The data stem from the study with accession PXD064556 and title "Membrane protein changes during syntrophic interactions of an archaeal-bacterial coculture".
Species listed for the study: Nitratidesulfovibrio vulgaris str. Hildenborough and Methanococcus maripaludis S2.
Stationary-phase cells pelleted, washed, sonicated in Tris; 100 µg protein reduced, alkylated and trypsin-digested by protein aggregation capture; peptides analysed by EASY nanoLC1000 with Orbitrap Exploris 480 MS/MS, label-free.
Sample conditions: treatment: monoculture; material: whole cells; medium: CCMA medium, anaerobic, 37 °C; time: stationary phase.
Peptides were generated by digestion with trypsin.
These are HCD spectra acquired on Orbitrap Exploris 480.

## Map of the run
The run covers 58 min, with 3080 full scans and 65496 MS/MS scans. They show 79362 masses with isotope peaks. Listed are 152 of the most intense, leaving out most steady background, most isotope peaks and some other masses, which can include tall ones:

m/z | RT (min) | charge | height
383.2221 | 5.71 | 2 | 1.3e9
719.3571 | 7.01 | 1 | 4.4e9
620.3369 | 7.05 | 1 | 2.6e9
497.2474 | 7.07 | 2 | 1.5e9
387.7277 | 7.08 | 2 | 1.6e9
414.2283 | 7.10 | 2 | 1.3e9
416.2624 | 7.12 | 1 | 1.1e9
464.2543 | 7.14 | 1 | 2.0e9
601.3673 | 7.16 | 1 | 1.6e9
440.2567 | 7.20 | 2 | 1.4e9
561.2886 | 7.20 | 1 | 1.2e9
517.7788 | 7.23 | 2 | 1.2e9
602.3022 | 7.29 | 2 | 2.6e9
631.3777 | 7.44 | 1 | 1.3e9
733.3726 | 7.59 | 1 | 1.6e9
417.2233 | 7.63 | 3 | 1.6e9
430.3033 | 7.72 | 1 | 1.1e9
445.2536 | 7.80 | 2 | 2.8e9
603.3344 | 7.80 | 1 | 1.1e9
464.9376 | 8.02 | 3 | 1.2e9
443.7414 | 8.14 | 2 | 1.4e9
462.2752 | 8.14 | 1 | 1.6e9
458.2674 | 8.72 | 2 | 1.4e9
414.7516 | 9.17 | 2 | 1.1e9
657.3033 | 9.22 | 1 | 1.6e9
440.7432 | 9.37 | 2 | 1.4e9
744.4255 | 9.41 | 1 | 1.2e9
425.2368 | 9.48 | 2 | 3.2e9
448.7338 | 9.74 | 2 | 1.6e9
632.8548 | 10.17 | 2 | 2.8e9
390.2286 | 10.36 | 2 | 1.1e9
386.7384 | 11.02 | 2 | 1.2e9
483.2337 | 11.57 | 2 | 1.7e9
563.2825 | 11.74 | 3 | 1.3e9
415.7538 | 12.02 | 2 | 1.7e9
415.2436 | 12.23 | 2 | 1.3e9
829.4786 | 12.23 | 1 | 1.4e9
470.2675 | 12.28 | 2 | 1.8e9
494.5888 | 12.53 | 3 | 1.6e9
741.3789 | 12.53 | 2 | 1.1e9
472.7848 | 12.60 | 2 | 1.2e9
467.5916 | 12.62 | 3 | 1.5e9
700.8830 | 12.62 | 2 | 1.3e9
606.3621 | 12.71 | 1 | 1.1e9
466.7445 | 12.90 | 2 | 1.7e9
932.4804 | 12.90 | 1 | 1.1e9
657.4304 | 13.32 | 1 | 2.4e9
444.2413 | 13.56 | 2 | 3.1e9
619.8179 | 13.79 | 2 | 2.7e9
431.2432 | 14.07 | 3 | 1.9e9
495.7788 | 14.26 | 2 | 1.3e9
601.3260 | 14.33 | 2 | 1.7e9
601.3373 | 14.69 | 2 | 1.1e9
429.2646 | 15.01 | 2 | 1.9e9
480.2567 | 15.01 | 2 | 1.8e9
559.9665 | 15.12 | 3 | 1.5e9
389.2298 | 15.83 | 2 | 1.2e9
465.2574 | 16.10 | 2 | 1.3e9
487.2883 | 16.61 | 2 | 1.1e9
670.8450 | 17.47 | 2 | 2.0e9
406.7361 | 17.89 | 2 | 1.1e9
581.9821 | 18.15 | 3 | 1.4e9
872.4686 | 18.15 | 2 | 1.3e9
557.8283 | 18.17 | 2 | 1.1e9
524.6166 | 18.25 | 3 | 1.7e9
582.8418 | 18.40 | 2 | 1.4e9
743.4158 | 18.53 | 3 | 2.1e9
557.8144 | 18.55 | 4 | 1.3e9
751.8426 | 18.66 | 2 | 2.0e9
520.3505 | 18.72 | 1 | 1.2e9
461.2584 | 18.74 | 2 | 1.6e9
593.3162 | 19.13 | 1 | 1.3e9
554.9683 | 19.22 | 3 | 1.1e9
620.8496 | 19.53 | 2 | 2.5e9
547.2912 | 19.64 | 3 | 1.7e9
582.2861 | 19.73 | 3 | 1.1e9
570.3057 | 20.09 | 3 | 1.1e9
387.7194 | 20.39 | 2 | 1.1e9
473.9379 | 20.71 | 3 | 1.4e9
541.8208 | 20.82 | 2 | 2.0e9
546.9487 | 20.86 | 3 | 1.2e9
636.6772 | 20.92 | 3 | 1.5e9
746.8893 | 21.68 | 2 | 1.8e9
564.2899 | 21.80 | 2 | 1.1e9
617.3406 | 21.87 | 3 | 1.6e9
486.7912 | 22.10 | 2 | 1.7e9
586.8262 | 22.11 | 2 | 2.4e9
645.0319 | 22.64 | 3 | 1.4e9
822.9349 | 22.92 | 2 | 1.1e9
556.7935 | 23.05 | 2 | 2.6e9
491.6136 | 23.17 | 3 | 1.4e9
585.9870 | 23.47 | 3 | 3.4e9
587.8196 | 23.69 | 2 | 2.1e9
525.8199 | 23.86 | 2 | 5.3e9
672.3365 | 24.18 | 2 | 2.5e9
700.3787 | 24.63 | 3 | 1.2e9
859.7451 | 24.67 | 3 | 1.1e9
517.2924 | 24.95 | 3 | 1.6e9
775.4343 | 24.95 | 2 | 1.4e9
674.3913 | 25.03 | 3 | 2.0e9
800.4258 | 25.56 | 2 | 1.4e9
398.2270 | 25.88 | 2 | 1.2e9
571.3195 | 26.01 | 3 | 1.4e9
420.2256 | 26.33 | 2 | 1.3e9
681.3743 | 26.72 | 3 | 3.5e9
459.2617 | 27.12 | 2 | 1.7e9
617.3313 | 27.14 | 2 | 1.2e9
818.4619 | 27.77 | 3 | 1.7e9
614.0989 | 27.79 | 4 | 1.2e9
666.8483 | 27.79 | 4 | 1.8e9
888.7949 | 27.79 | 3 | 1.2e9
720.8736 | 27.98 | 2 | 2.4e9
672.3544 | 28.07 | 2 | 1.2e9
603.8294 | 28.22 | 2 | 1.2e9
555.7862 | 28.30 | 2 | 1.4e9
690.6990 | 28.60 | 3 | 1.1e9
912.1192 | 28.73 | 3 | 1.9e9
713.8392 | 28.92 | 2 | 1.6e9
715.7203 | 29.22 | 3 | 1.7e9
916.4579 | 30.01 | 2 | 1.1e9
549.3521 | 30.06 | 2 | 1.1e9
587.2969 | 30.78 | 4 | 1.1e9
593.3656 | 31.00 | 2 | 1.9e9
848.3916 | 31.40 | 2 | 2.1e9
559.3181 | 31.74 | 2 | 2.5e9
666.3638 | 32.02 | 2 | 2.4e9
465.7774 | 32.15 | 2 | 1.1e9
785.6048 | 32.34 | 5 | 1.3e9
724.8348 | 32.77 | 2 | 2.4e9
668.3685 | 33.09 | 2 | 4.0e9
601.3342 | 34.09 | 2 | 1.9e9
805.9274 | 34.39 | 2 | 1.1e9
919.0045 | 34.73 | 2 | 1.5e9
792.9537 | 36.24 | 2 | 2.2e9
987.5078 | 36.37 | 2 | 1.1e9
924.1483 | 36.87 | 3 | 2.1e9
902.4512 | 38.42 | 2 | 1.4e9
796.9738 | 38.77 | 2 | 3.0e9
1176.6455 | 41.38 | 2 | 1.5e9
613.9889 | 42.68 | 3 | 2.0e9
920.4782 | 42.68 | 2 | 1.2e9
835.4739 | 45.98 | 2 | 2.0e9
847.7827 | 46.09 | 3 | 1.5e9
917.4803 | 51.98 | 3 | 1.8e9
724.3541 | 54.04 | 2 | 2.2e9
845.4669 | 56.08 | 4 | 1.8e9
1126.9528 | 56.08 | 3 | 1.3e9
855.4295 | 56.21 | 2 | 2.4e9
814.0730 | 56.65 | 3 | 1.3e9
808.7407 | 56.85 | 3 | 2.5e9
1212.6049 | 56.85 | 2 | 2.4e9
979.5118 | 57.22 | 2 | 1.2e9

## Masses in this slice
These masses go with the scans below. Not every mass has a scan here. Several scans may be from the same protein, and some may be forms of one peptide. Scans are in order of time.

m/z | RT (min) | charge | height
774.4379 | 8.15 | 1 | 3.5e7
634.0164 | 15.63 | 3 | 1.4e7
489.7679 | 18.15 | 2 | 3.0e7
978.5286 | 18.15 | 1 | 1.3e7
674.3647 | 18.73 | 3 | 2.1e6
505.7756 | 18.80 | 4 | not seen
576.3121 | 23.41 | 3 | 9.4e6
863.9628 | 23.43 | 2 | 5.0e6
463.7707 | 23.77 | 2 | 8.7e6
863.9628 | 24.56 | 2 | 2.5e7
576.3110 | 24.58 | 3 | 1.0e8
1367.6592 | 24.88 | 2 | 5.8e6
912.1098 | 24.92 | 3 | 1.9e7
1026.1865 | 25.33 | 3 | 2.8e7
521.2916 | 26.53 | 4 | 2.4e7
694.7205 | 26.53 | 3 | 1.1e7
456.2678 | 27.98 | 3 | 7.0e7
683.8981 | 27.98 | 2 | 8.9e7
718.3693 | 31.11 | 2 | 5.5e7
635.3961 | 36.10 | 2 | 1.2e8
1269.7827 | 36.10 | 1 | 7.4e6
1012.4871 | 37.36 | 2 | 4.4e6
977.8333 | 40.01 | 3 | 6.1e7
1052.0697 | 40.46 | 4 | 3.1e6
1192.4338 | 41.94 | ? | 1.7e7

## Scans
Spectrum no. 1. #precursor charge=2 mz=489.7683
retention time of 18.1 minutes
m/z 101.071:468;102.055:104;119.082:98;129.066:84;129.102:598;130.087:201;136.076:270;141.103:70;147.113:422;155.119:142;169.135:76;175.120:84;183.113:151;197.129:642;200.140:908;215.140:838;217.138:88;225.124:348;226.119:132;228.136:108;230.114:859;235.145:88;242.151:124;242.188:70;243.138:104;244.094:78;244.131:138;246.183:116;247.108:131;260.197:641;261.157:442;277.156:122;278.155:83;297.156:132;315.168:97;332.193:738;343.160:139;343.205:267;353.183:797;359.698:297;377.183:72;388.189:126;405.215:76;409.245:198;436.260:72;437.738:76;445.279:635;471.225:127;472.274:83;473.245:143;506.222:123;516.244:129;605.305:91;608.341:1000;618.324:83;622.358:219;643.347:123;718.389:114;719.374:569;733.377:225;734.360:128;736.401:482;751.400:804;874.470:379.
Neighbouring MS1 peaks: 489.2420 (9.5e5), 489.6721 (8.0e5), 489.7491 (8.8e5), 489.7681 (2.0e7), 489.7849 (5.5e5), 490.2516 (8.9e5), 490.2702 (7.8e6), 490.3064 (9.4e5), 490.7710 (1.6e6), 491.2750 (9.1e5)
Best match: ELQYLANK
Estimated confidence: almost certain, 99%
Alternatives: none
Fragment matches: y5 = 608.34; a2 = 215.14; b3-H2O = 353.18; y3 = 332.19; y4 = 445.28; y1-H2O = 129.10; y6-NH3 = 719.37; y6 = 736.40; Q immonium = 101.07; y2 = 261.16; y1 = 147.11; b2-H2O = 225.12; Y immonium = 136.08; y1-NH3 = 130.09; y2-NH3 = 244.13; b4-H2O = 516.24; LQ internal = 242.15; YL internal = 277.16; a1 = 102.06; y3-NH3 = 315.17; LQY internal = 405.22

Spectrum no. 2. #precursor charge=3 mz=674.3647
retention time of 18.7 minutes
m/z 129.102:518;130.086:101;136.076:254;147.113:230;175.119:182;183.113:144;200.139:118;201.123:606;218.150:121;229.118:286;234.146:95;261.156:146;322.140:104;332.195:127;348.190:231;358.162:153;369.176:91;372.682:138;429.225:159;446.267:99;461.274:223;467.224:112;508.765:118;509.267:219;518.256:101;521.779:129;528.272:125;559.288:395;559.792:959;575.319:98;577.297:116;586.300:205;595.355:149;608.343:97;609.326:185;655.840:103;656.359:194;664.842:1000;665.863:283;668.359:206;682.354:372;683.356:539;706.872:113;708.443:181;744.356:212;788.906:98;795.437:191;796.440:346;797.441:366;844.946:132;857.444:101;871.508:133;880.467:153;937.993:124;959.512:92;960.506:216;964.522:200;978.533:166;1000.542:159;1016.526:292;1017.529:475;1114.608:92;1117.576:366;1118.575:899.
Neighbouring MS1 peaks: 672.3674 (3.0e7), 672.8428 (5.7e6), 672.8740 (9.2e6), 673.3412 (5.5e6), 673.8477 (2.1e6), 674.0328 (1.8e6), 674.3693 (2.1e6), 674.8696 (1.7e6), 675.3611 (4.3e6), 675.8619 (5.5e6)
Best match: HRHSPEIGKELQYLANK picked at isotope +1
Estimated confidence: almost certain, 99%
Alternatives: none
Fragment matches: y1-H2O = 129.10; Y immonium = 136.08; YLA internal = 348.19; y1 = 147.11; y8-H2O = 960.51; b6 = 744.36; precursor-NH3^3 = 668.36; b10^2 = 586.30; y14^2 = 795.44; y8 = 978.53; b7^2 = 429.23; b15^2 = 880.47; y2 = 261.16; b6^2 = 372.68; b14^2 = 844.95; b9^2 = 521.78; y3 = 332.20; b10-H2O^2 = 577.30; b12^2 = 706.87; b7 = 857.44; y1-NH3 = 130.09; b4 = 518.26; y5 = 608.34

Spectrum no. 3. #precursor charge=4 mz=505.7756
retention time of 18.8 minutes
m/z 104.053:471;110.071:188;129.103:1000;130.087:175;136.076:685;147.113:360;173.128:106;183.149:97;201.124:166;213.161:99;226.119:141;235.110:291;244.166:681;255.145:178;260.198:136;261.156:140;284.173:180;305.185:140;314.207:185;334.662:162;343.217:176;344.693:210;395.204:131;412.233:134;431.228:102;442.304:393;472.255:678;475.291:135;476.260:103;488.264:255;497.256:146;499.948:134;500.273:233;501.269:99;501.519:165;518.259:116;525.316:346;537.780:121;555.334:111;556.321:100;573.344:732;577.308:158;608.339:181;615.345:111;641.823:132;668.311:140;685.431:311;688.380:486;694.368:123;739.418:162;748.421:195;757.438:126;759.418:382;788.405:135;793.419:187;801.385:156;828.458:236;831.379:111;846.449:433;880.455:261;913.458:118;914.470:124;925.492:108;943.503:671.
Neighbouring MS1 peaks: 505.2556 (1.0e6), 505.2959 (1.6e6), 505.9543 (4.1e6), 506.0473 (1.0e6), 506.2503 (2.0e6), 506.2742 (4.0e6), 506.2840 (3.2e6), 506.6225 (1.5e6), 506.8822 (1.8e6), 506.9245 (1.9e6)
Against scan 1, the neutral mass is about 1041.55 Da heavier. The peaks in common include that scan's y1, y2 and y5.
Best match: HRHSPEIGKELQYLANK
Estimated confidence: highly likely, 90%
Alternatives: none
Fragment matches: y1-H2O = 129.10; Y immonium = 136.08; y1 = 147.11; H immonium = 110.07; y5 = 608.34; y1-NH3 = 130.09; precursor-NH3^4 = 501.52; y2 = 261.16; b13^2 = 788.41; b8 = 914.47; b4 = 518.26; b3 = 431.23; precursor-H2O^4 = 501.27
Probable co-eluting peptide: KTVLMPSAYIQHK (3+), giving y2 = 284.17; y3 = 412.23; b4 = 442.30; y4 = 525.32; b5 = 573.34; y5 = 688.38; y6 = 759.42; y7 = 846.45; y8 = 943.50

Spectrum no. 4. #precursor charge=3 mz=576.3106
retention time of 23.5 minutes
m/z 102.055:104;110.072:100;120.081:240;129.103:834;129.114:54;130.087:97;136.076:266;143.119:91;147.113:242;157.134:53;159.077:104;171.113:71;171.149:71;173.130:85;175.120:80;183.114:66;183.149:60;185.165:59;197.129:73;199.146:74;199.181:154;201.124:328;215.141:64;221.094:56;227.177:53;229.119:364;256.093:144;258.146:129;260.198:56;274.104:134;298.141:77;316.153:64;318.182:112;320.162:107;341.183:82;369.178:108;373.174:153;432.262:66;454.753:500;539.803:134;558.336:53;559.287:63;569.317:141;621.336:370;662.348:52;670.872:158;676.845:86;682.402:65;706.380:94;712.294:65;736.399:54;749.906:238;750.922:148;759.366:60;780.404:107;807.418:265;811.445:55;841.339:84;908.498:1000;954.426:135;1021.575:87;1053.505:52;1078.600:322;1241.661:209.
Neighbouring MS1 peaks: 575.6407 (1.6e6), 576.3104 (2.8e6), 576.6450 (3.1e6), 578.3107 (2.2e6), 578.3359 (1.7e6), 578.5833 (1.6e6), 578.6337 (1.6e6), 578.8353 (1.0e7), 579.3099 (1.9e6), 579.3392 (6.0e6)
Best match: IDSAVYGLPELHREK
Estimated confidence: almost certain, 99%
Alternatives: none
Fragment matches: y7 = 908.50; y1-H2O = 129.10; y7^2 = 454.75; y10^2 = 621.34; b2 = 229.12; a2 = 201.12; y9 = 1078.60; Y immonium = 136.08; y14^2 = 807.42; y1 = 147.11; y13^2 = 749.91; y10 = 1241.66; y11^2 = 670.87; DSAV internal = 373.17; DSA-H2O internal = 256.09; y4 = 569.32; y9^2 = 539.80; DSA internal = 274.10; y2-H2O = 258.15; b4-H2O = 369.18; VYG internal = 320.16; SA internal = 159.08; E immonium = 102.06; H immonium = 110.07; y1-NH3 = 130.09; AV-CO internal = 143.12; y8 = 1021.58; b3-H2O = 298.14; AV internal = 171.11; y3 = 432.26; y5 = 682.40; b3 = 316.15; YG internal = 221.09; y6 = 811.45; R immonium = 129.11

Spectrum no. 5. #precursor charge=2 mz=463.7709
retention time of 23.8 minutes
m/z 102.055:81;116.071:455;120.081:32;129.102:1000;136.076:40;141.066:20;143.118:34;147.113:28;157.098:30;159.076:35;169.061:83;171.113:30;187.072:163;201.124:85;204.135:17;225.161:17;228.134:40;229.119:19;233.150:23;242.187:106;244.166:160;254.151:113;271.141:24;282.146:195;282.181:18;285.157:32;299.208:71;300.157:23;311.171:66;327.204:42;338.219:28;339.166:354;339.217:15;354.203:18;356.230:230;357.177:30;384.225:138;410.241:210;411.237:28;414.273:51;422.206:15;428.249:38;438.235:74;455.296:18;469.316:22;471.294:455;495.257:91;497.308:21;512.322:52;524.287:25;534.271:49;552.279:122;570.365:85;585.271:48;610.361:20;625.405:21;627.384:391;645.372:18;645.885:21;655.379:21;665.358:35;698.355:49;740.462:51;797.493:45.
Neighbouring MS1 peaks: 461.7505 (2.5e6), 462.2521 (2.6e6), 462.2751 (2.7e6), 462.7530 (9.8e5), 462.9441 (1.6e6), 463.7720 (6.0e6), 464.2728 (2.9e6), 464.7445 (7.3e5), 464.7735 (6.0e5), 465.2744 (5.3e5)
Best match: EGLGVGGLKP
Estimated confidence: almost certain, 99%
Alternatives: none
Fragment matches: GV-CO internal = 129.10; y1 = 116.07; y5 = 471.29; y7 = 627.38; b4-H2O = 339.17; GGLK internal = 356.23; b3-H2O = 282.15; b2 = 187.07; y2 = 244.17; b7-H2O = 552.28; LK internal = 242.19; b6-H2O = 495.26; y6 = 570.37; b2-H2O = 169.06; a1 = 102.06; b5-H2O = 438.24; GLK internal = 299.21; y8 = 740.46; y4 = 414.27; y9 = 797.49; GLGV internal = 327.20; GLG internal = 228.13; b8-H2O = 665.36; a2 = 159.08; GL-CO internal = 143.12; b4 = 357.18; GV internal = 157.10; GL internal = 171.11; GVGG internal = 271.14; b3 = 300.16; y7-NH3 = 610.36

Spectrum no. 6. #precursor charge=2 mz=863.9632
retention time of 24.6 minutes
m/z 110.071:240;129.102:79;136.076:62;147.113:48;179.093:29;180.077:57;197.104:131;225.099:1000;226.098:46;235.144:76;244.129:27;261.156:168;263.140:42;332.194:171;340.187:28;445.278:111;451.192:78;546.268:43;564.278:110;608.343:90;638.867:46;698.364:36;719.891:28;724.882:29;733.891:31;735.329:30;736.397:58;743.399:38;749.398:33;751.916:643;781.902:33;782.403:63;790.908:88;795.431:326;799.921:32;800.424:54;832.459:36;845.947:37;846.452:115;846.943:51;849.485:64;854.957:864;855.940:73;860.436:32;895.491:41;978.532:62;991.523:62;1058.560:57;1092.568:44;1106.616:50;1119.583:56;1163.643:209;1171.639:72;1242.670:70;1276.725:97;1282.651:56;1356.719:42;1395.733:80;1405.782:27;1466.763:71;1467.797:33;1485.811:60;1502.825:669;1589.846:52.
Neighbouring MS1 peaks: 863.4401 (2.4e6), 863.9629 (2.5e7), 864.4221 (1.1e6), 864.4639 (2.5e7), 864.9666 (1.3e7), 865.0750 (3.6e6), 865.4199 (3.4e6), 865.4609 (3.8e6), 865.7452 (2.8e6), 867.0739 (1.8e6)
Compared with scan 3, the neutral mass is about 293.16 Da lighter. Shared peaks include that scan's y1, y2 and y5. Shifted by that mass: that scan's b4 to 225.10 (b2 here).
Best match: HSPEIGKELQYLANK
Estimated confidence: almost certain, 99%
Alternatives: none
Fragment matches: b2 = 225.10; precursor-H2O^2 = 854.96; y13 = 1502.83; y13^2 = 751.92; y14^2 = 795.43; H immonium = 110.07; y10 = 1163.64; y3 = 332.19; y2 = 261.16; a2 = 197.10; y4 = 445.28; b5 = 564.28; y11 = 1276.73; y5 = 608.34; b14^2 = 790.91; b12 = 1395.73; y1-H2O = 129.10; b4 = 451.19; b13 = 1466.76; y7 = 849.49; b14-NH3^2 = 782.40; Y immonium = 136.08; b9 = 991.52; y8 = 978.53; y13-NH3 = 1485.81; y6 = 736.40; b10 = 1119.58; b11 = 1282.65; y14 = 1589.85; y9 = 1106.62; y1 = 147.11; y11^2 = 638.87; b5-H2O = 546.27; y13-NH3^2 = 743.40; y7-NH3 = 832.46; b12^2 = 698.36; b14-H2O^2 = 781.90; b7 = 749.40; b8-H2O = 860.44; b13^2 = 733.89; b13-H2O^2 = 724.88; PEI internal = 340.19; y2-NH3 = 244.13; y12 = 1405.78

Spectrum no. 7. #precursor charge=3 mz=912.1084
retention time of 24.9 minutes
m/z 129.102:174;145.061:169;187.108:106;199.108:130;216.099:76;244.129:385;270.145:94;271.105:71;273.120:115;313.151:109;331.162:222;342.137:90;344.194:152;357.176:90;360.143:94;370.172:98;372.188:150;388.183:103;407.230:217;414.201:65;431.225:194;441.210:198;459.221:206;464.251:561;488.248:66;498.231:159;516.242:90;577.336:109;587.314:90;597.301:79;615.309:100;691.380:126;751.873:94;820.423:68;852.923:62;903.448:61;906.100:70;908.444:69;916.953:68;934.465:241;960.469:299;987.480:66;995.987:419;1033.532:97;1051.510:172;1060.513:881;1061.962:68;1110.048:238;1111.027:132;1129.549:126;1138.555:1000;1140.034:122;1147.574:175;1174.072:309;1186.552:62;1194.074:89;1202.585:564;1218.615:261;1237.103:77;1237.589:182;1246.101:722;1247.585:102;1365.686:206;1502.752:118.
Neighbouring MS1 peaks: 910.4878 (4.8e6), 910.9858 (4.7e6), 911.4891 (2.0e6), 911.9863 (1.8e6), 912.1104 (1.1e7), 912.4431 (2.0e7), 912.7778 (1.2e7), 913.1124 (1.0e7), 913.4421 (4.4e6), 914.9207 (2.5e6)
Best match: SGVSGAGVEASQTTHFANVNENIGPYK
Estimated confidence: almost certain, 99%
Alternatives: none
Fragment matches: y21^2 = 1138.56; y19^2 = 1060.51; y24^2 = 1246.10; y23^2 = 1202.59; y4 = 464.25; y18^2 = 995.99; b3 = 244.13; y22^2 = 1174.07; y17^2 = 960.47; y11 = 1218.62; y8 = 934.47; y20^2 = 1110.05; b4 = 331.16; y3 = 407.23; y12 = 1365.69; b6 = 459.22; b6-H2O = 441.21; a6 = 431.23; y24-NH3^2 = 1237.59; y10 = 1147.57; y1-H2O = 129.10; y19-H2O^2 = 1051.51; b2 = 145.06; b7-H2O = 498.23; y6 = 691.38; y13 = 1502.75; SGAG internal = 273.12; b4-H2O = 313.15; y5 = 577.34; VS internal = 187.11; b5 = 388.18; b8 = 615.31; b5-H2O = 370.17; y9 = 1033.53; y13^2 = 751.87; b7 = 516.24; ENI internal = 357.18; a8 = 587.31; y23-NH3^2 = 1194.07; b8-H2O = 597.30; y24-H2O^2 = 1237.10; SQ internal = 216.10; precursor-H2O^3 = 906.10; y16-NH3^2 = 908.44; y7 = 820.42; y16^2 = 916.95; a7 = 488.25; y18-NH3^2 = 987.48; ENIG internal = 414.20; y15^2 = 852.92

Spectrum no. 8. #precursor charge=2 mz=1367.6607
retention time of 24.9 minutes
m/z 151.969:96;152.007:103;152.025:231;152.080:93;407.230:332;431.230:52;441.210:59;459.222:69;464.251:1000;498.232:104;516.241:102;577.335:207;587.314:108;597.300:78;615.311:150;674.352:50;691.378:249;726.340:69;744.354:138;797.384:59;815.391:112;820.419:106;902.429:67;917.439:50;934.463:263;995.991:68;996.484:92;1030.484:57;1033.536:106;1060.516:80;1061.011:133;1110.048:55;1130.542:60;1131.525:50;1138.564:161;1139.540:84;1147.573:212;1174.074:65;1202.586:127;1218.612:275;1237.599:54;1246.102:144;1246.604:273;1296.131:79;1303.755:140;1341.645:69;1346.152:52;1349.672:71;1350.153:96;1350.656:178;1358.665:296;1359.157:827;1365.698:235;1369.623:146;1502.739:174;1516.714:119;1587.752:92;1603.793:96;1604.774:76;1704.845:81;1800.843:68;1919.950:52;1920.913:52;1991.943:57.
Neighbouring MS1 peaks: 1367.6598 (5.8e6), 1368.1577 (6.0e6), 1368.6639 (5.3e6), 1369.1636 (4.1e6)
Same neutral mass as scan 7, at another charge and at about the same time. Recurring here: scan 7's y13, y18^2, y19^2, y20^2, y21^2, y22^2, y23^2 and y24^2.
Best match: SGVSGAGVEASQTTHFANVNENIGPYK
Estimated confidence: almost certain, 99%
Alternatives: none
Fragment matches: y4 = 464.25; precursor-NH3^2 = 1359.16; y3 = 407.23; precursor-H2O^2 = 1358.67; y11 = 1218.61; y24^2 13C = 1246.60; y8 = 934.46; y6 = 691.38; y12 = 1365.70; y10 = 1147.57; y5 = 577.34; y13 = 1502.74; y21^2 = 1138.56; b8 = 615.31; b15 = 1369.62; y24^2 = 1246.10; b9 = 744.35; y19^2 13C = 1061.01; y23^2 = 1202.59; b16 = 1516.71; b10 = 815.39; a8 = 587.31; y9 = 1033.54; y7 = 820.42; b7-H2O = 498.23; b7 = 516.24; y14 = 1603.79; b17 = 1587.75; y18^2 13C = 996.48; y15 = 1704.85; y19^2 = 1060.52; b8-H2O = 597.30; a15 = 1341.65; b9-H2O = 726.34; b6 = 459.22; b19 = 1800.84; y18^2 = 995.99; b11 = 902.43; y22^2 = 1174.07; y10-NH3 = 1130.54; b6-H2O = 441.21; b10-H2O = 797.38; b12 = 1030.48; y20^2 = 1110.05; y24-NH3^2 = 1237.60; a6 = 431.23; y17 = 1919.95; b13 = 1131.53; y6-NH3 = 674.35; y8-NH3 = 917.44

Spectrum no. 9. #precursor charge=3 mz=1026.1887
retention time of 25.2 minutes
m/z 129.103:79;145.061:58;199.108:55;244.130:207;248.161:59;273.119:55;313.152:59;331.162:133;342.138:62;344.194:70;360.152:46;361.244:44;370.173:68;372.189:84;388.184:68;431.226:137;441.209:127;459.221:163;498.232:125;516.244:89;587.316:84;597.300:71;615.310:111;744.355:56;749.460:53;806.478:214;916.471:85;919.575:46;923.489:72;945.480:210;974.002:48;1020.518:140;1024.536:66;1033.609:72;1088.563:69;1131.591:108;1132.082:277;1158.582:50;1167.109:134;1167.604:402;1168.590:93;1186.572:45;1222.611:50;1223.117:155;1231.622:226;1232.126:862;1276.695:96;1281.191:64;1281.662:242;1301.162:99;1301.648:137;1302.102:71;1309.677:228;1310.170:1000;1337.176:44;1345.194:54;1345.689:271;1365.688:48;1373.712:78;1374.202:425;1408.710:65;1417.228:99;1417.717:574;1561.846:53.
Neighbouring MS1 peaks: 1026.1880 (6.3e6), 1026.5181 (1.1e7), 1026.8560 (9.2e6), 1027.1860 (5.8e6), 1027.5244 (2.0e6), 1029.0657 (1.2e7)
Relative to scan 8, this peptide measures about 342.24 Da heavier. Shared peaks include that scan's b6, b7, b8 and b9. Moved by the same mass: scan 8's y3 to 749.46 (y6 here), y4 to 806.48 (y7 here), y5 to 919.58 (y8 here), y6 to 1033.61 (y9 here), y8 to 1276.70 (y11 here).
Best match: SGVSGAGVEASQTTHFANVNENIGPYKITK
Estimated confidence: almost certain, 99%
Alternatives: none
Fragment matches: y24^2 = 1309.68; y22^2 = 1231.62; y7 = 806.48; b3 = 244.13; b6 = 459.22; y22-NH3^2 = 1223.12; precursor-NH3^3 = 1020.52; a6 = 431.23; y21^2 = 1167.11; b4 = 331.16; b6-H2O = 441.21; b7-H2O = 498.23; b8 = 615.31; y20^2 = 1131.59; y27^2 = 1417.23; y24-NH3^2 = 1301.16; y11 = 1276.70; b7 = 516.24; a8 = 587.32; y1-H2O = 129.10; y26^2 = 1373.71; y9 = 1033.61; b8-H2O = 597.30; b5-H2O = 370.17; b5 = 388.18; y27-NH3^2 = 1408.71; y2 = 248.16; b4-H2O = 313.15; b2 = 145.06; b9 = 744.36; SGAG internal = 273.12; y25^2 = 1345.19; y6 = 749.46; y22-H2O^2 = 1222.61; y21-NH3^2 = 1158.58; y8 = 919.58; y3 = 361.24

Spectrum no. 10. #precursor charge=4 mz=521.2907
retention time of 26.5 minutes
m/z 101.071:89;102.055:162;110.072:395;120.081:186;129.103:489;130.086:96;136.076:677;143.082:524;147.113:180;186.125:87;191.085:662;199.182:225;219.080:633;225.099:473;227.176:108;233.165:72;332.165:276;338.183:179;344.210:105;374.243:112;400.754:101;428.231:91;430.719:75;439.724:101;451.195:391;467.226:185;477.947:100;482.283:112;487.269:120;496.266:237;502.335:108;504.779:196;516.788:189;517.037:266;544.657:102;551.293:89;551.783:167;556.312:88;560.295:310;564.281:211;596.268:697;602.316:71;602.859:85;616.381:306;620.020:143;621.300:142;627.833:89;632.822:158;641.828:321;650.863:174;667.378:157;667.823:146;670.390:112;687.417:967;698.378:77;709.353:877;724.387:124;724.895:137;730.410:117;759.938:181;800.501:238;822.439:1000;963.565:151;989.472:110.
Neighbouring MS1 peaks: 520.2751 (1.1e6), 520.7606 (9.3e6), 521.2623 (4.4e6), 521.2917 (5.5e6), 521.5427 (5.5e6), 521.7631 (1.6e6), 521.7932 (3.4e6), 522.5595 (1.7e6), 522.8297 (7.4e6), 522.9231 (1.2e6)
Relative to scan 6, this peptide measures about 355.22 Da heavier. Shared peaks include scan 6's b2, b4, b5 and y1. Moved by the same mass: that scan's y2 to 616.38 (y5 here), y3 to 687.42 (y6 here), y4 to 800.50 (y7 here), y5 to 963.57 (y8 here).
Best match: HSPEIGKELQYLANKNLK
Estimated confidence: almost certain, 99%
Alternatives: none
Fragment matches: y6 = 687.42; Y immonium = 136.08; y1-H2O = 129.10; b2 = 225.10; H immonium = 110.07; b4 = 451.20; b11^2 = 641.83; b10^2 = 560.30; y5 = 616.38; precursor-NH3^4 = 517.04; y7 = 800.50; b9^2 = 496.27; b5 = 564.28; precursor-H2O^4 = 516.79; y13^2 = 759.94; y1 = 147.11; b10-NH3^2 = 551.78; E immonium = 102.06; b11-H2O^2 = 632.82; y11^2 = 667.38; y8 = 963.57; y16^3 = 620.02; b6 = 621.30; y3 = 374.24; y6-NH3 = 670.39; y8^2 = 482.28; y4 = 502.34; y6^2 = 344.21; y14^3 = 544.66; y7^2 = 400.75; b8^2 = 439.72; y1-NH3 = 130.09; Q immonium = 101.07; b10-H2O^2 = 551.29; GK internal = 186.13; y10^2 = 602.86; b8-H2O^2 = 430.72
Probable co-eluting peptide: SMLLEEYR (2+), giving b2 = 219.08; b3 = 332.17; y2 = 338.18; y3 = 467.23; y4 = 596.27; y5 = 709.35; y6 = 822.44

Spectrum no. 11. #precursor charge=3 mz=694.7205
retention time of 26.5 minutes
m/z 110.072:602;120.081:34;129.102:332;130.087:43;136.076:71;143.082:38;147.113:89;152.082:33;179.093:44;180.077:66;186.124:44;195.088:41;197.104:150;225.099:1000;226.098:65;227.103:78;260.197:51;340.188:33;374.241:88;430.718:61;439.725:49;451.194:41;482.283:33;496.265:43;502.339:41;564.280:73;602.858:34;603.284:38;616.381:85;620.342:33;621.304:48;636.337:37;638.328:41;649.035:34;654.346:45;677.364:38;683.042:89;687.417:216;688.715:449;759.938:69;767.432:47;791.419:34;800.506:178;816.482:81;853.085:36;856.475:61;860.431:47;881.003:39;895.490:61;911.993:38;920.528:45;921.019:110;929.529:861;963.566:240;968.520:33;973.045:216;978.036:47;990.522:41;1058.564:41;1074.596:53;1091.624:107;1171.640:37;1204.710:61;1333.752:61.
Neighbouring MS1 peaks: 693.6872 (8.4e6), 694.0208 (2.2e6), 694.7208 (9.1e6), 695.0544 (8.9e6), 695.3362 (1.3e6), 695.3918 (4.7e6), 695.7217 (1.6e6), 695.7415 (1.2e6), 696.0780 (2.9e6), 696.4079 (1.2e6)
The same neutral mass as scan 10, at another charge and at about the same time. Shared peaks include scan 10's y4, y5, y6, y7, y8, y8^2, y10^2 and y13^2.
Best match: HSPEIGKELQYLANKNLK
Estimated confidence: almost certain, 99%
Alternatives: none
Fragment matches: b2 = 225.10; y16^2 = 929.53; H immonium = 110.07; precursor-H2O^3 = 688.72; y1-H2O = 129.10; y8 = 963.57; y6 = 687.42; y17^2 = 973.05; y7 = 800.51; a2 = 197.10; y16-NH3^2 = 921.02; y9 = 1091.62; y1 = 147.11; y3 = 374.24; y5 = 616.38; y14^2 = 816.48; PE internal = 227.10; b5 = 564.28; Y immonium = 136.08; y13^2 = 759.94; b4^2 = 226.10; y11 = 1333.75; b8-H2O^2 = 430.72; y10 = 1204.71; y9-NH3 = 1074.60; y2 = 260.20; b8^2 = 439.73; b6 = 621.30; b8-H2O = 860.43; y16-H2O^2 = 920.53; PEIGKE internal = 654.35; GK internal = 186.12; y1-NH3 = 130.09; b9^2 = 496.27; b4 = 451.19; y4 = 502.34; y15^2 = 881.00; y17^3 = 649.04; y10^2 = 602.86; PEI internal = 340.19; y8^2 = 482.28; b17^2 = 968.52

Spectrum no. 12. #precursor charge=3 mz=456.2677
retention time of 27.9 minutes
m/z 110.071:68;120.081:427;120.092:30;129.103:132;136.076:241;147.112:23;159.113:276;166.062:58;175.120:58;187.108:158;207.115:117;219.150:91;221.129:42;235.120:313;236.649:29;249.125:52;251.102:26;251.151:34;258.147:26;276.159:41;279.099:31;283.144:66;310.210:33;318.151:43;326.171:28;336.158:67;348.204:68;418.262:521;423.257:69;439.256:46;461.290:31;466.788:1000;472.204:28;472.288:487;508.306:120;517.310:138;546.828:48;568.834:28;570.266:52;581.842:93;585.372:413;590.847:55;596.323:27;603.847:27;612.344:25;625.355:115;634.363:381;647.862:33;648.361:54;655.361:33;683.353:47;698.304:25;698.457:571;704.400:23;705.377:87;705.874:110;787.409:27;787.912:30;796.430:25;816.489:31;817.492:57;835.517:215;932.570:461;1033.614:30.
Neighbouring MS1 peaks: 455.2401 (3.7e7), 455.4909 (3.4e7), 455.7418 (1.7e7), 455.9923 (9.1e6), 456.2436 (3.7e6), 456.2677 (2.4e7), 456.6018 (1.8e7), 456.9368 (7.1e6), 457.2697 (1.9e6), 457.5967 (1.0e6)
Best match: VSFTPHLLPVTR
Estimated confidence: almost certain, 99%
Alternatives: none
Fragment matches: y8^2 = 466.79; y6 = 698.46; y7^2 = 418.26; y4 = 472.29; y8 = 932.57; F immonium = 120.08; y5 = 585.37; y11^2 = 634.36; PH internal = 235.12; a2 = 159.11; y7 = 835.52; b2 = 187.11; y9^2 = 517.31; y9-H2O^2 = 508.31; y11-H2O^2 = 625.36; y10-H2O^2 = 581.84; H immonium = 110.07; PHL internal = 348.20; SFT internal = 336.16; y1 = 175.12; y10^2 = 590.85; FT internal = 249.13; FT-CO internal = 221.13; HL internal = 251.15; LPV internal = 310.21; PHLL internal = 461.29; y9 = 1033.61; y4^2 = 236.65

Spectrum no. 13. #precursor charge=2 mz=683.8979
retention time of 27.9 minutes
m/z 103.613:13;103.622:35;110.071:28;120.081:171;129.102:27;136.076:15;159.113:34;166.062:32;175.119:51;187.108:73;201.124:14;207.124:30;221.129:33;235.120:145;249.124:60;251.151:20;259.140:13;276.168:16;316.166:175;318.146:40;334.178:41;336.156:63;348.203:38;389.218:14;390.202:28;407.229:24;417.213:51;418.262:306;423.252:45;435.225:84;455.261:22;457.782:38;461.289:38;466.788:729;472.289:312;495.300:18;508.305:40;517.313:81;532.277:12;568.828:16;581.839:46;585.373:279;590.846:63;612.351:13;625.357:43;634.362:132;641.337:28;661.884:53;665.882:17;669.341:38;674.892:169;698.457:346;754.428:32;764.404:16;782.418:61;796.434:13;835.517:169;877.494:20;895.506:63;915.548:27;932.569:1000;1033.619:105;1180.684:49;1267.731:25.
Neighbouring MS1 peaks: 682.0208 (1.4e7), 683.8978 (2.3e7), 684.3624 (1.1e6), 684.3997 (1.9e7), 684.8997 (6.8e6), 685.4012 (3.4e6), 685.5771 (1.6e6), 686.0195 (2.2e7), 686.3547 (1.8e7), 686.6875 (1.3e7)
Same neutral mass as scan 12, at another charge and at about the same time. The peaks in common include scan 12's y7, y7^2, y8, y8^2, y9, y9^2, y10^2 and y11^2.
Best match: VSFTPHLLPVTR
Estimated confidence: almost certain, 99%
Alternatives: none
Fragment matches: y8 = 932.57; y8^2 = 466.79; y6 = 698.46; y4 = 472.29; y7^2 = 418.26; y5 = 585.37; b3-H2O = 316.17; F immonium = 120.08; precursor-H2O^2 = 674.89; y7 = 835.52; PH internal = 235.12; y11^2 = 634.36; y9 = 1033.62; b4 = 435.23; y9^2 = 517.31; b2 = 187.11; b8 = 895.51; SFT internal = 336.16; y10^2 = 590.85; b7 = 782.42; FT internal = 249.12; y1 = 175.12; b4-H2O = 417.21; y10 = 1180.68; y10-H2O^2 = 581.84; y11-H2O^2 = 625.36; b3 = 334.18; SFT-H2O internal = 318.15; y9-H2O^2 = 508.31; PHL internal = 348.20; y8-H2O^2 = 457.78; PHLL internal = 461.29; b6 = 669.34; a2 = 159.11; FT-CO internal = 221.13; a7 = 754.43; PH-CO internal = 207.12; H immonium = 110.07; y8-NH3 = 915.55; a4 = 407.23; y4-NH3 = 455.26; b8-H2O = 877.49; HL internal = 251.15; y2 = 276.17; b7-H2O = 764.40; VT internal = 201.12; y2-NH3 = 259.14; b5 = 532.28

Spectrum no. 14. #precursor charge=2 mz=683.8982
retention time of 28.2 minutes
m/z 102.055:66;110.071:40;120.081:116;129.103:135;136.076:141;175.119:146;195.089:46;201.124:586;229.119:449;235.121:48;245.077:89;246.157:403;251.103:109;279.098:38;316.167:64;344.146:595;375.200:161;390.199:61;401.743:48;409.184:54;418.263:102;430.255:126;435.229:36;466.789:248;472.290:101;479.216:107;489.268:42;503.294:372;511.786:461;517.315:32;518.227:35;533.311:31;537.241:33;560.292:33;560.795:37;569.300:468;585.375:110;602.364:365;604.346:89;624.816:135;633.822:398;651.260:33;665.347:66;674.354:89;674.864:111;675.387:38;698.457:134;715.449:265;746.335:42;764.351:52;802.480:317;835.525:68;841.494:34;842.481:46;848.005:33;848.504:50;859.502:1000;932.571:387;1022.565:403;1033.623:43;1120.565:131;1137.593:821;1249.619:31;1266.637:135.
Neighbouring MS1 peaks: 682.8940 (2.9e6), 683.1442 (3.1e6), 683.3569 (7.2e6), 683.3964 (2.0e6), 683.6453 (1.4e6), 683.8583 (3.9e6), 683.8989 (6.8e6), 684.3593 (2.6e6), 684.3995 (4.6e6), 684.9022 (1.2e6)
Same neutral mass as scan 12, in a different charge state and at about the same time. The peaks in common include scan 12's y5, y6, y7, y7^2, y8, y8^2, y9 and y9^2.
Best match: VSFTPHLLPVTR
Estimated confidence: almost certain, 99%
Alternatives: none
Fragment matches: y8 = 932.57; y8^2 = 466.79; y1 = 175.12; y6 = 698.46; F immonium = 120.08; y5 = 585.38; y7^2 = 418.26; y4 = 472.29; y7 = 835.53; b3-H2O = 316.17; y9 = 1033.62; H immonium = 110.07; precursor-NH3^2 = 675.39; b4 = 435.23; y9^2 = 517.32

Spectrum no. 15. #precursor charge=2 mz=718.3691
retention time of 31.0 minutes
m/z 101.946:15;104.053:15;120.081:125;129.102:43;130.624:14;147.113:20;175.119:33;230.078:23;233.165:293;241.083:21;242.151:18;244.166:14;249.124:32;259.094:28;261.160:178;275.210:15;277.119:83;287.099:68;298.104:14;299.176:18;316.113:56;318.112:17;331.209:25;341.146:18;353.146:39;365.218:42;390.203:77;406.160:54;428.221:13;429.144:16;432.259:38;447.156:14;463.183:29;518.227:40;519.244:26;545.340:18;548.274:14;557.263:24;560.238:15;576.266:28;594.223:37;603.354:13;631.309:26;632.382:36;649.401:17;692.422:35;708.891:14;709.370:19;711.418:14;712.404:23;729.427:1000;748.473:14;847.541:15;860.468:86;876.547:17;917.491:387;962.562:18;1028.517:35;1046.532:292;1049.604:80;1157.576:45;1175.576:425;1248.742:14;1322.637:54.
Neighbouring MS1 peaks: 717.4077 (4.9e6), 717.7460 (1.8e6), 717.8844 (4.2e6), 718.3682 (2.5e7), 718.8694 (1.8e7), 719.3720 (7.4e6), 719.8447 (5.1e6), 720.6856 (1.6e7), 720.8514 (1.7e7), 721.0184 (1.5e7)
Best match: IFEEGMPSLTGVR
Estimated confidence: almost certain, 99%
Alternatives: none
Fragment matches: y7 = 729.43; y11 = 1175.58; y9 = 917.49; a2 = 233.17; y10 = 1046.53; b2 = 261.16; F immonium = 120.08; y8 = 860.47; FE internal = 277.12; b3 = 390.20; EEG internal = 316.11; y12 = 1322.64; FEE internal = 406.16; y11-H2O = 1157.58; y7^2 = 365.22; y4 = 432.26; y10-H2O = 1028.52; y1 = 175.12; FE-CO internal = 249.12; FEEG internal = 463.18; EE internal = 259.09; b5 = 576.27; b4 = 519.24; y3 = 331.21; y7-NH3 = 712.40; EE-H2O internal = 241.08; y5 = 545.34; EGM internal = 318.11; M immonium = 104.05; y7-H2O = 711.42; a5 = 548.27; EEG-H2O internal = 298.10; EEGM internal = 447.16

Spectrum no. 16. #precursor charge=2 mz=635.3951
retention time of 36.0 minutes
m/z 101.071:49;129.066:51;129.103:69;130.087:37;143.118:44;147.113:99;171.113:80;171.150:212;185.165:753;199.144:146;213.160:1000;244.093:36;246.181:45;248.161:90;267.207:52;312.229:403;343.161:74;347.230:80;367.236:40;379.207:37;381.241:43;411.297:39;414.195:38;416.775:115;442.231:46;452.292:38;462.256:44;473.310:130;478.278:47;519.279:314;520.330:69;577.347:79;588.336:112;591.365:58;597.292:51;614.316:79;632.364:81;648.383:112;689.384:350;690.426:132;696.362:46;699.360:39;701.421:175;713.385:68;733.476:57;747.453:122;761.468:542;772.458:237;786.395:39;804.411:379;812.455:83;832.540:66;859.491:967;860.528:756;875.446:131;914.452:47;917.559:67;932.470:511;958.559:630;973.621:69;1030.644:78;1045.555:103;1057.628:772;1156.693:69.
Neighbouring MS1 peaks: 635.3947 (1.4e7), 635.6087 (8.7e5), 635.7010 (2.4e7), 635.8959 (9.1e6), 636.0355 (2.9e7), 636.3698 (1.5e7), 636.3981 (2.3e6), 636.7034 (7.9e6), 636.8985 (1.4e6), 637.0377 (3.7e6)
Best match: IVVVSAIDNLVK
Estimated confidence: almost certain, 99%
Alternatives: none
Fragment matches: b2 = 213.16; y8 = 859.49; y10 = 1057.63; a2 = 185.17; y9 = 958.56; b3 = 312.23; y7 = 772.46; VV-CO internal = 171.15; y6 = 701.42; VV internal = 199.14; y4 = 473.31; y5 = 588.34; y1 = 147.11; IDN internal = 343.16; y1-H2O = 129.10; y11 = 1156.69; DNLV internal = 442.23; y2 = 246.18; b4 = 411.30; y1-NH3 = 130.09
Probable co-eluting peptide: IGVIHGLAVLGADGLGDVTK (3+), giving b2 = 171.11; y2 = 248.16; y3 = 347.23; y4 = 462.26; y5 = 519.28; b6 = 577.35; y6 = 632.36; y7 = 689.38; b8 = 761.47; y8 = 804.41; y9 = 875.45; y10 = 932.47; b10 = 973.62; b11 = 1030.64; y11 = 1045.56

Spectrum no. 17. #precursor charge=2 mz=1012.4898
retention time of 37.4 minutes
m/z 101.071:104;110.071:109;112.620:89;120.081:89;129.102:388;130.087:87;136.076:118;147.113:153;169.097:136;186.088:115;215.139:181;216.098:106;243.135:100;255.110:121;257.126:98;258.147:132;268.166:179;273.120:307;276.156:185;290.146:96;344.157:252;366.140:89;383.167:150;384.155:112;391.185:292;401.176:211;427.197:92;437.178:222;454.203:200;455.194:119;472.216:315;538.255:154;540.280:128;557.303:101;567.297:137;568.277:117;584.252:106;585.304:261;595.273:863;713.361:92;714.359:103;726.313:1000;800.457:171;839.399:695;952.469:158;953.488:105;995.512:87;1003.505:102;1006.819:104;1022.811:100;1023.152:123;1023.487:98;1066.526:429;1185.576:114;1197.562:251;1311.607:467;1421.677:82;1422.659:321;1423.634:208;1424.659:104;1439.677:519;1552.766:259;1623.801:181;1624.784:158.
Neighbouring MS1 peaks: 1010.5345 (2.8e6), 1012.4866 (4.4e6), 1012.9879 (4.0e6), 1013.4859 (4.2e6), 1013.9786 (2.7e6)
Best match: GASGQAIQNMNIIMGFDEK
Estimated confidence: almost certain, 99%
Alternatives: none
Fragment matches: y6 = 726.31; y5 = 595.27; y7 = 839.40; y12 = 1439.68; y11 = 1311.61; y9 = 1066.53; y1-H2O = 129.10; y12-NH3 = 1422.66; b6 = 472.22; b4 = 273.12; y3 = 391.19; b7 = 585.30; y13 = 1552.77; ASGQ internal = 344.16; y10 = 1197.56; b5 = 401.18; b6-H2O = 454.20; y2 = 276.16; y14 = 1623.80; y8 = 952.47; y4 = 538.26; y1 = 147.11; b5-H2O = 383.17; b7-H2O = 567.30; y2-H2O = 258.15; b4-H2O = 255.11; b6-NH3 = 455.19; b7-NH3 = 568.28; GQ internal = 186.09; b12 = 1185.58; b5-NH3 = 384.16; b3 = 216.10; a2 = 101.07; a7 = 557.30; GQA internal = 257.13; b8 = 713.36; F immonium = 120.08; y1-NH3 = 130.09; y12-H2O = 1421.68

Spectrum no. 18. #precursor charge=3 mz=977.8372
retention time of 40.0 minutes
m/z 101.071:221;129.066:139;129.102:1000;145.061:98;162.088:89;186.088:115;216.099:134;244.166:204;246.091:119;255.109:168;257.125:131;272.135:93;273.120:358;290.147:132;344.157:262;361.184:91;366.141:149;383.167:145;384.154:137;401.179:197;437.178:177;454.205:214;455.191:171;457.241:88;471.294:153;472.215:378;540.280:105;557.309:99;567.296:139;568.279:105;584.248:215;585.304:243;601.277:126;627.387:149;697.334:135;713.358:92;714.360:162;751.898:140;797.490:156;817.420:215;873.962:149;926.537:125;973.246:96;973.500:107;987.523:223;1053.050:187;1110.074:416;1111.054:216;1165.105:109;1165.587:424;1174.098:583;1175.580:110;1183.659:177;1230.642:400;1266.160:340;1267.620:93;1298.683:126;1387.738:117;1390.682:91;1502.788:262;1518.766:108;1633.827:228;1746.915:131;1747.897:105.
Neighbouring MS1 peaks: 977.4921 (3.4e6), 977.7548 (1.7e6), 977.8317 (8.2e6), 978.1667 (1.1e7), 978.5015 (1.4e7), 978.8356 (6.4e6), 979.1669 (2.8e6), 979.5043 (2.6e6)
Against scan 17, this peptide measures about 907.52 Da heavier. Shared peaks include scan 17's b3, b4, b5, b6, b7 and b8. Shifted by that mass: that scan's y2 to 1183.66 (y12 here), y5 to 1502.79 (y15 here), y6 to 1633.83 (y16 here), y7 to 1746.92 (y17 here).
Best match: GASGQAIQNMNIIMGFDEKEGLGVGGLKP
Estimated confidence: almost certain, 99%
Alternatives: none
Fragment matches: y22^2 = 1174.10; y22-NH3^2 = 1165.59; y21^2 = 1110.07; y23^2 = 1230.64; b6 = 472.22; b4 = 273.12; y24^2 = 1266.16; y15 = 1502.79; ASGQ internal = 344.16; b7 = 585.30; y16 = 1633.83; y19^2 = 987.52; a2 = 101.07; y16^2 = 817.42; b6-H2O = 454.21; y2 = 244.17; b5 = 401.18; y20^2 = 1053.05; y12 = 1183.66; b6-NH3 = 455.19; b4-H2O = 255.11; y9 = 797.49; y5 = 471.29; y17^2 = 873.96; y7 = 627.39; b5-H2O = 383.17; y15^2 = 751.90; b2 = 129.07; b7-H2O = 567.30; b5-NH3 = 384.15; b3 = 216.10; y17 = 1746.92; GQA internal = 257.13; y10 = 926.54; NM internal = 246.09; GQ internal = 186.09; b7-NH3 = 568.28; a7 = 557.31; SG internal = 145.06; b8 = 713.36

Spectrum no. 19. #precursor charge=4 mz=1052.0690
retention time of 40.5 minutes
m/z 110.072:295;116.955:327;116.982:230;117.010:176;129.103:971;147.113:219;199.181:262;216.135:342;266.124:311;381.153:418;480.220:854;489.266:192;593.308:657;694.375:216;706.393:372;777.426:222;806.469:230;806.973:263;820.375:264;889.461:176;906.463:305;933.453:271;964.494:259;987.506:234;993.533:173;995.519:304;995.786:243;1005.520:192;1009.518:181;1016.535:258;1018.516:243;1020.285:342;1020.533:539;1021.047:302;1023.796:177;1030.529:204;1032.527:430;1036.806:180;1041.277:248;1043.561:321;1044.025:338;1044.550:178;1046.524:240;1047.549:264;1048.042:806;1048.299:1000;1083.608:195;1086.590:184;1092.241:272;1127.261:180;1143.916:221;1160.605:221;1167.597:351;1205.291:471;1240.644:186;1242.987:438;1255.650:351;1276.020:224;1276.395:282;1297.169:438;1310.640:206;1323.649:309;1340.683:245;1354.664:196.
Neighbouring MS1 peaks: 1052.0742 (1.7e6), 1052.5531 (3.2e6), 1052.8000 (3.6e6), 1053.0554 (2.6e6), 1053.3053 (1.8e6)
Best match: unidentified

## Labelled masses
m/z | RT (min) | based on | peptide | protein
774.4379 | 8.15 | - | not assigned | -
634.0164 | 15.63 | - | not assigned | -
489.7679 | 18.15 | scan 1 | ELQYLANK | argC
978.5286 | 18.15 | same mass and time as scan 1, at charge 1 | ELQYLANK | argC
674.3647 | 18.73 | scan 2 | HRHSPEIGKELQYLANK picked at isotope +1 | argC
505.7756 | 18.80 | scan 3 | HRHSPEIGKELQYLANK | argC
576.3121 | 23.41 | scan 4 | IDSAVYGLPELHREK | argC
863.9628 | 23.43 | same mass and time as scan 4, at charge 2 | IDSAVYGLPELHREK | argC
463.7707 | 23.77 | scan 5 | EGLGVGGLKP | argC
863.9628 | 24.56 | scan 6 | HSPEIGKELQYLANK | argC
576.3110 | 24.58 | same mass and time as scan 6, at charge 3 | HSPEIGKELQYLANK | argC
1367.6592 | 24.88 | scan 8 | SGVSGAGVEASQTTHFANVNENIGPYK | argC
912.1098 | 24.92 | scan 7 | SGVSGAGVEASQTTHFANVNENIGPYK | argC
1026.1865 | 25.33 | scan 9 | SGVSGAGVEASQTTHFANVNENIGPYKITK | argC
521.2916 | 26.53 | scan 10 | HSPEIGKELQYLANKNLK | argC
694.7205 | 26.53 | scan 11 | HSPEIGKELQYLANKNLK | argC
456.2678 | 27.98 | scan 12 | VSFTPHLLPVTR | argC
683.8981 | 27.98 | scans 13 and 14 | VSFTPHLLPVTR | argC
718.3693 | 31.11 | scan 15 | IFEEGMPSLTGVR | argC
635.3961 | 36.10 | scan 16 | IVVVSAIDNLVK | argC
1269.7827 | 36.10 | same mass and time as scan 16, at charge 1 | IVVVSAIDNLVK | argC
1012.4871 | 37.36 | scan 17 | GASGQAIQNMNIIMGFDEK | argC
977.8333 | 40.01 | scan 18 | GASGQAIQNMNIIMGFDEKEGLGVGGLKP | argC
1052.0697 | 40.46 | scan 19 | not assigned | -
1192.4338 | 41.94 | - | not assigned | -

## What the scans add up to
- Scans 1, 2, 3, 4, 5, 6, 7, 8, 9, 10, 11, 12, 13, 14, 15, 16, 17 and 18: 13 peptides of N-acetyl-gamma-glutamyl-phosphate reductase (argC, Q6M102). These scans cover residues 123-137, 177-238, 273-285 and 303-343 of its 343 residues.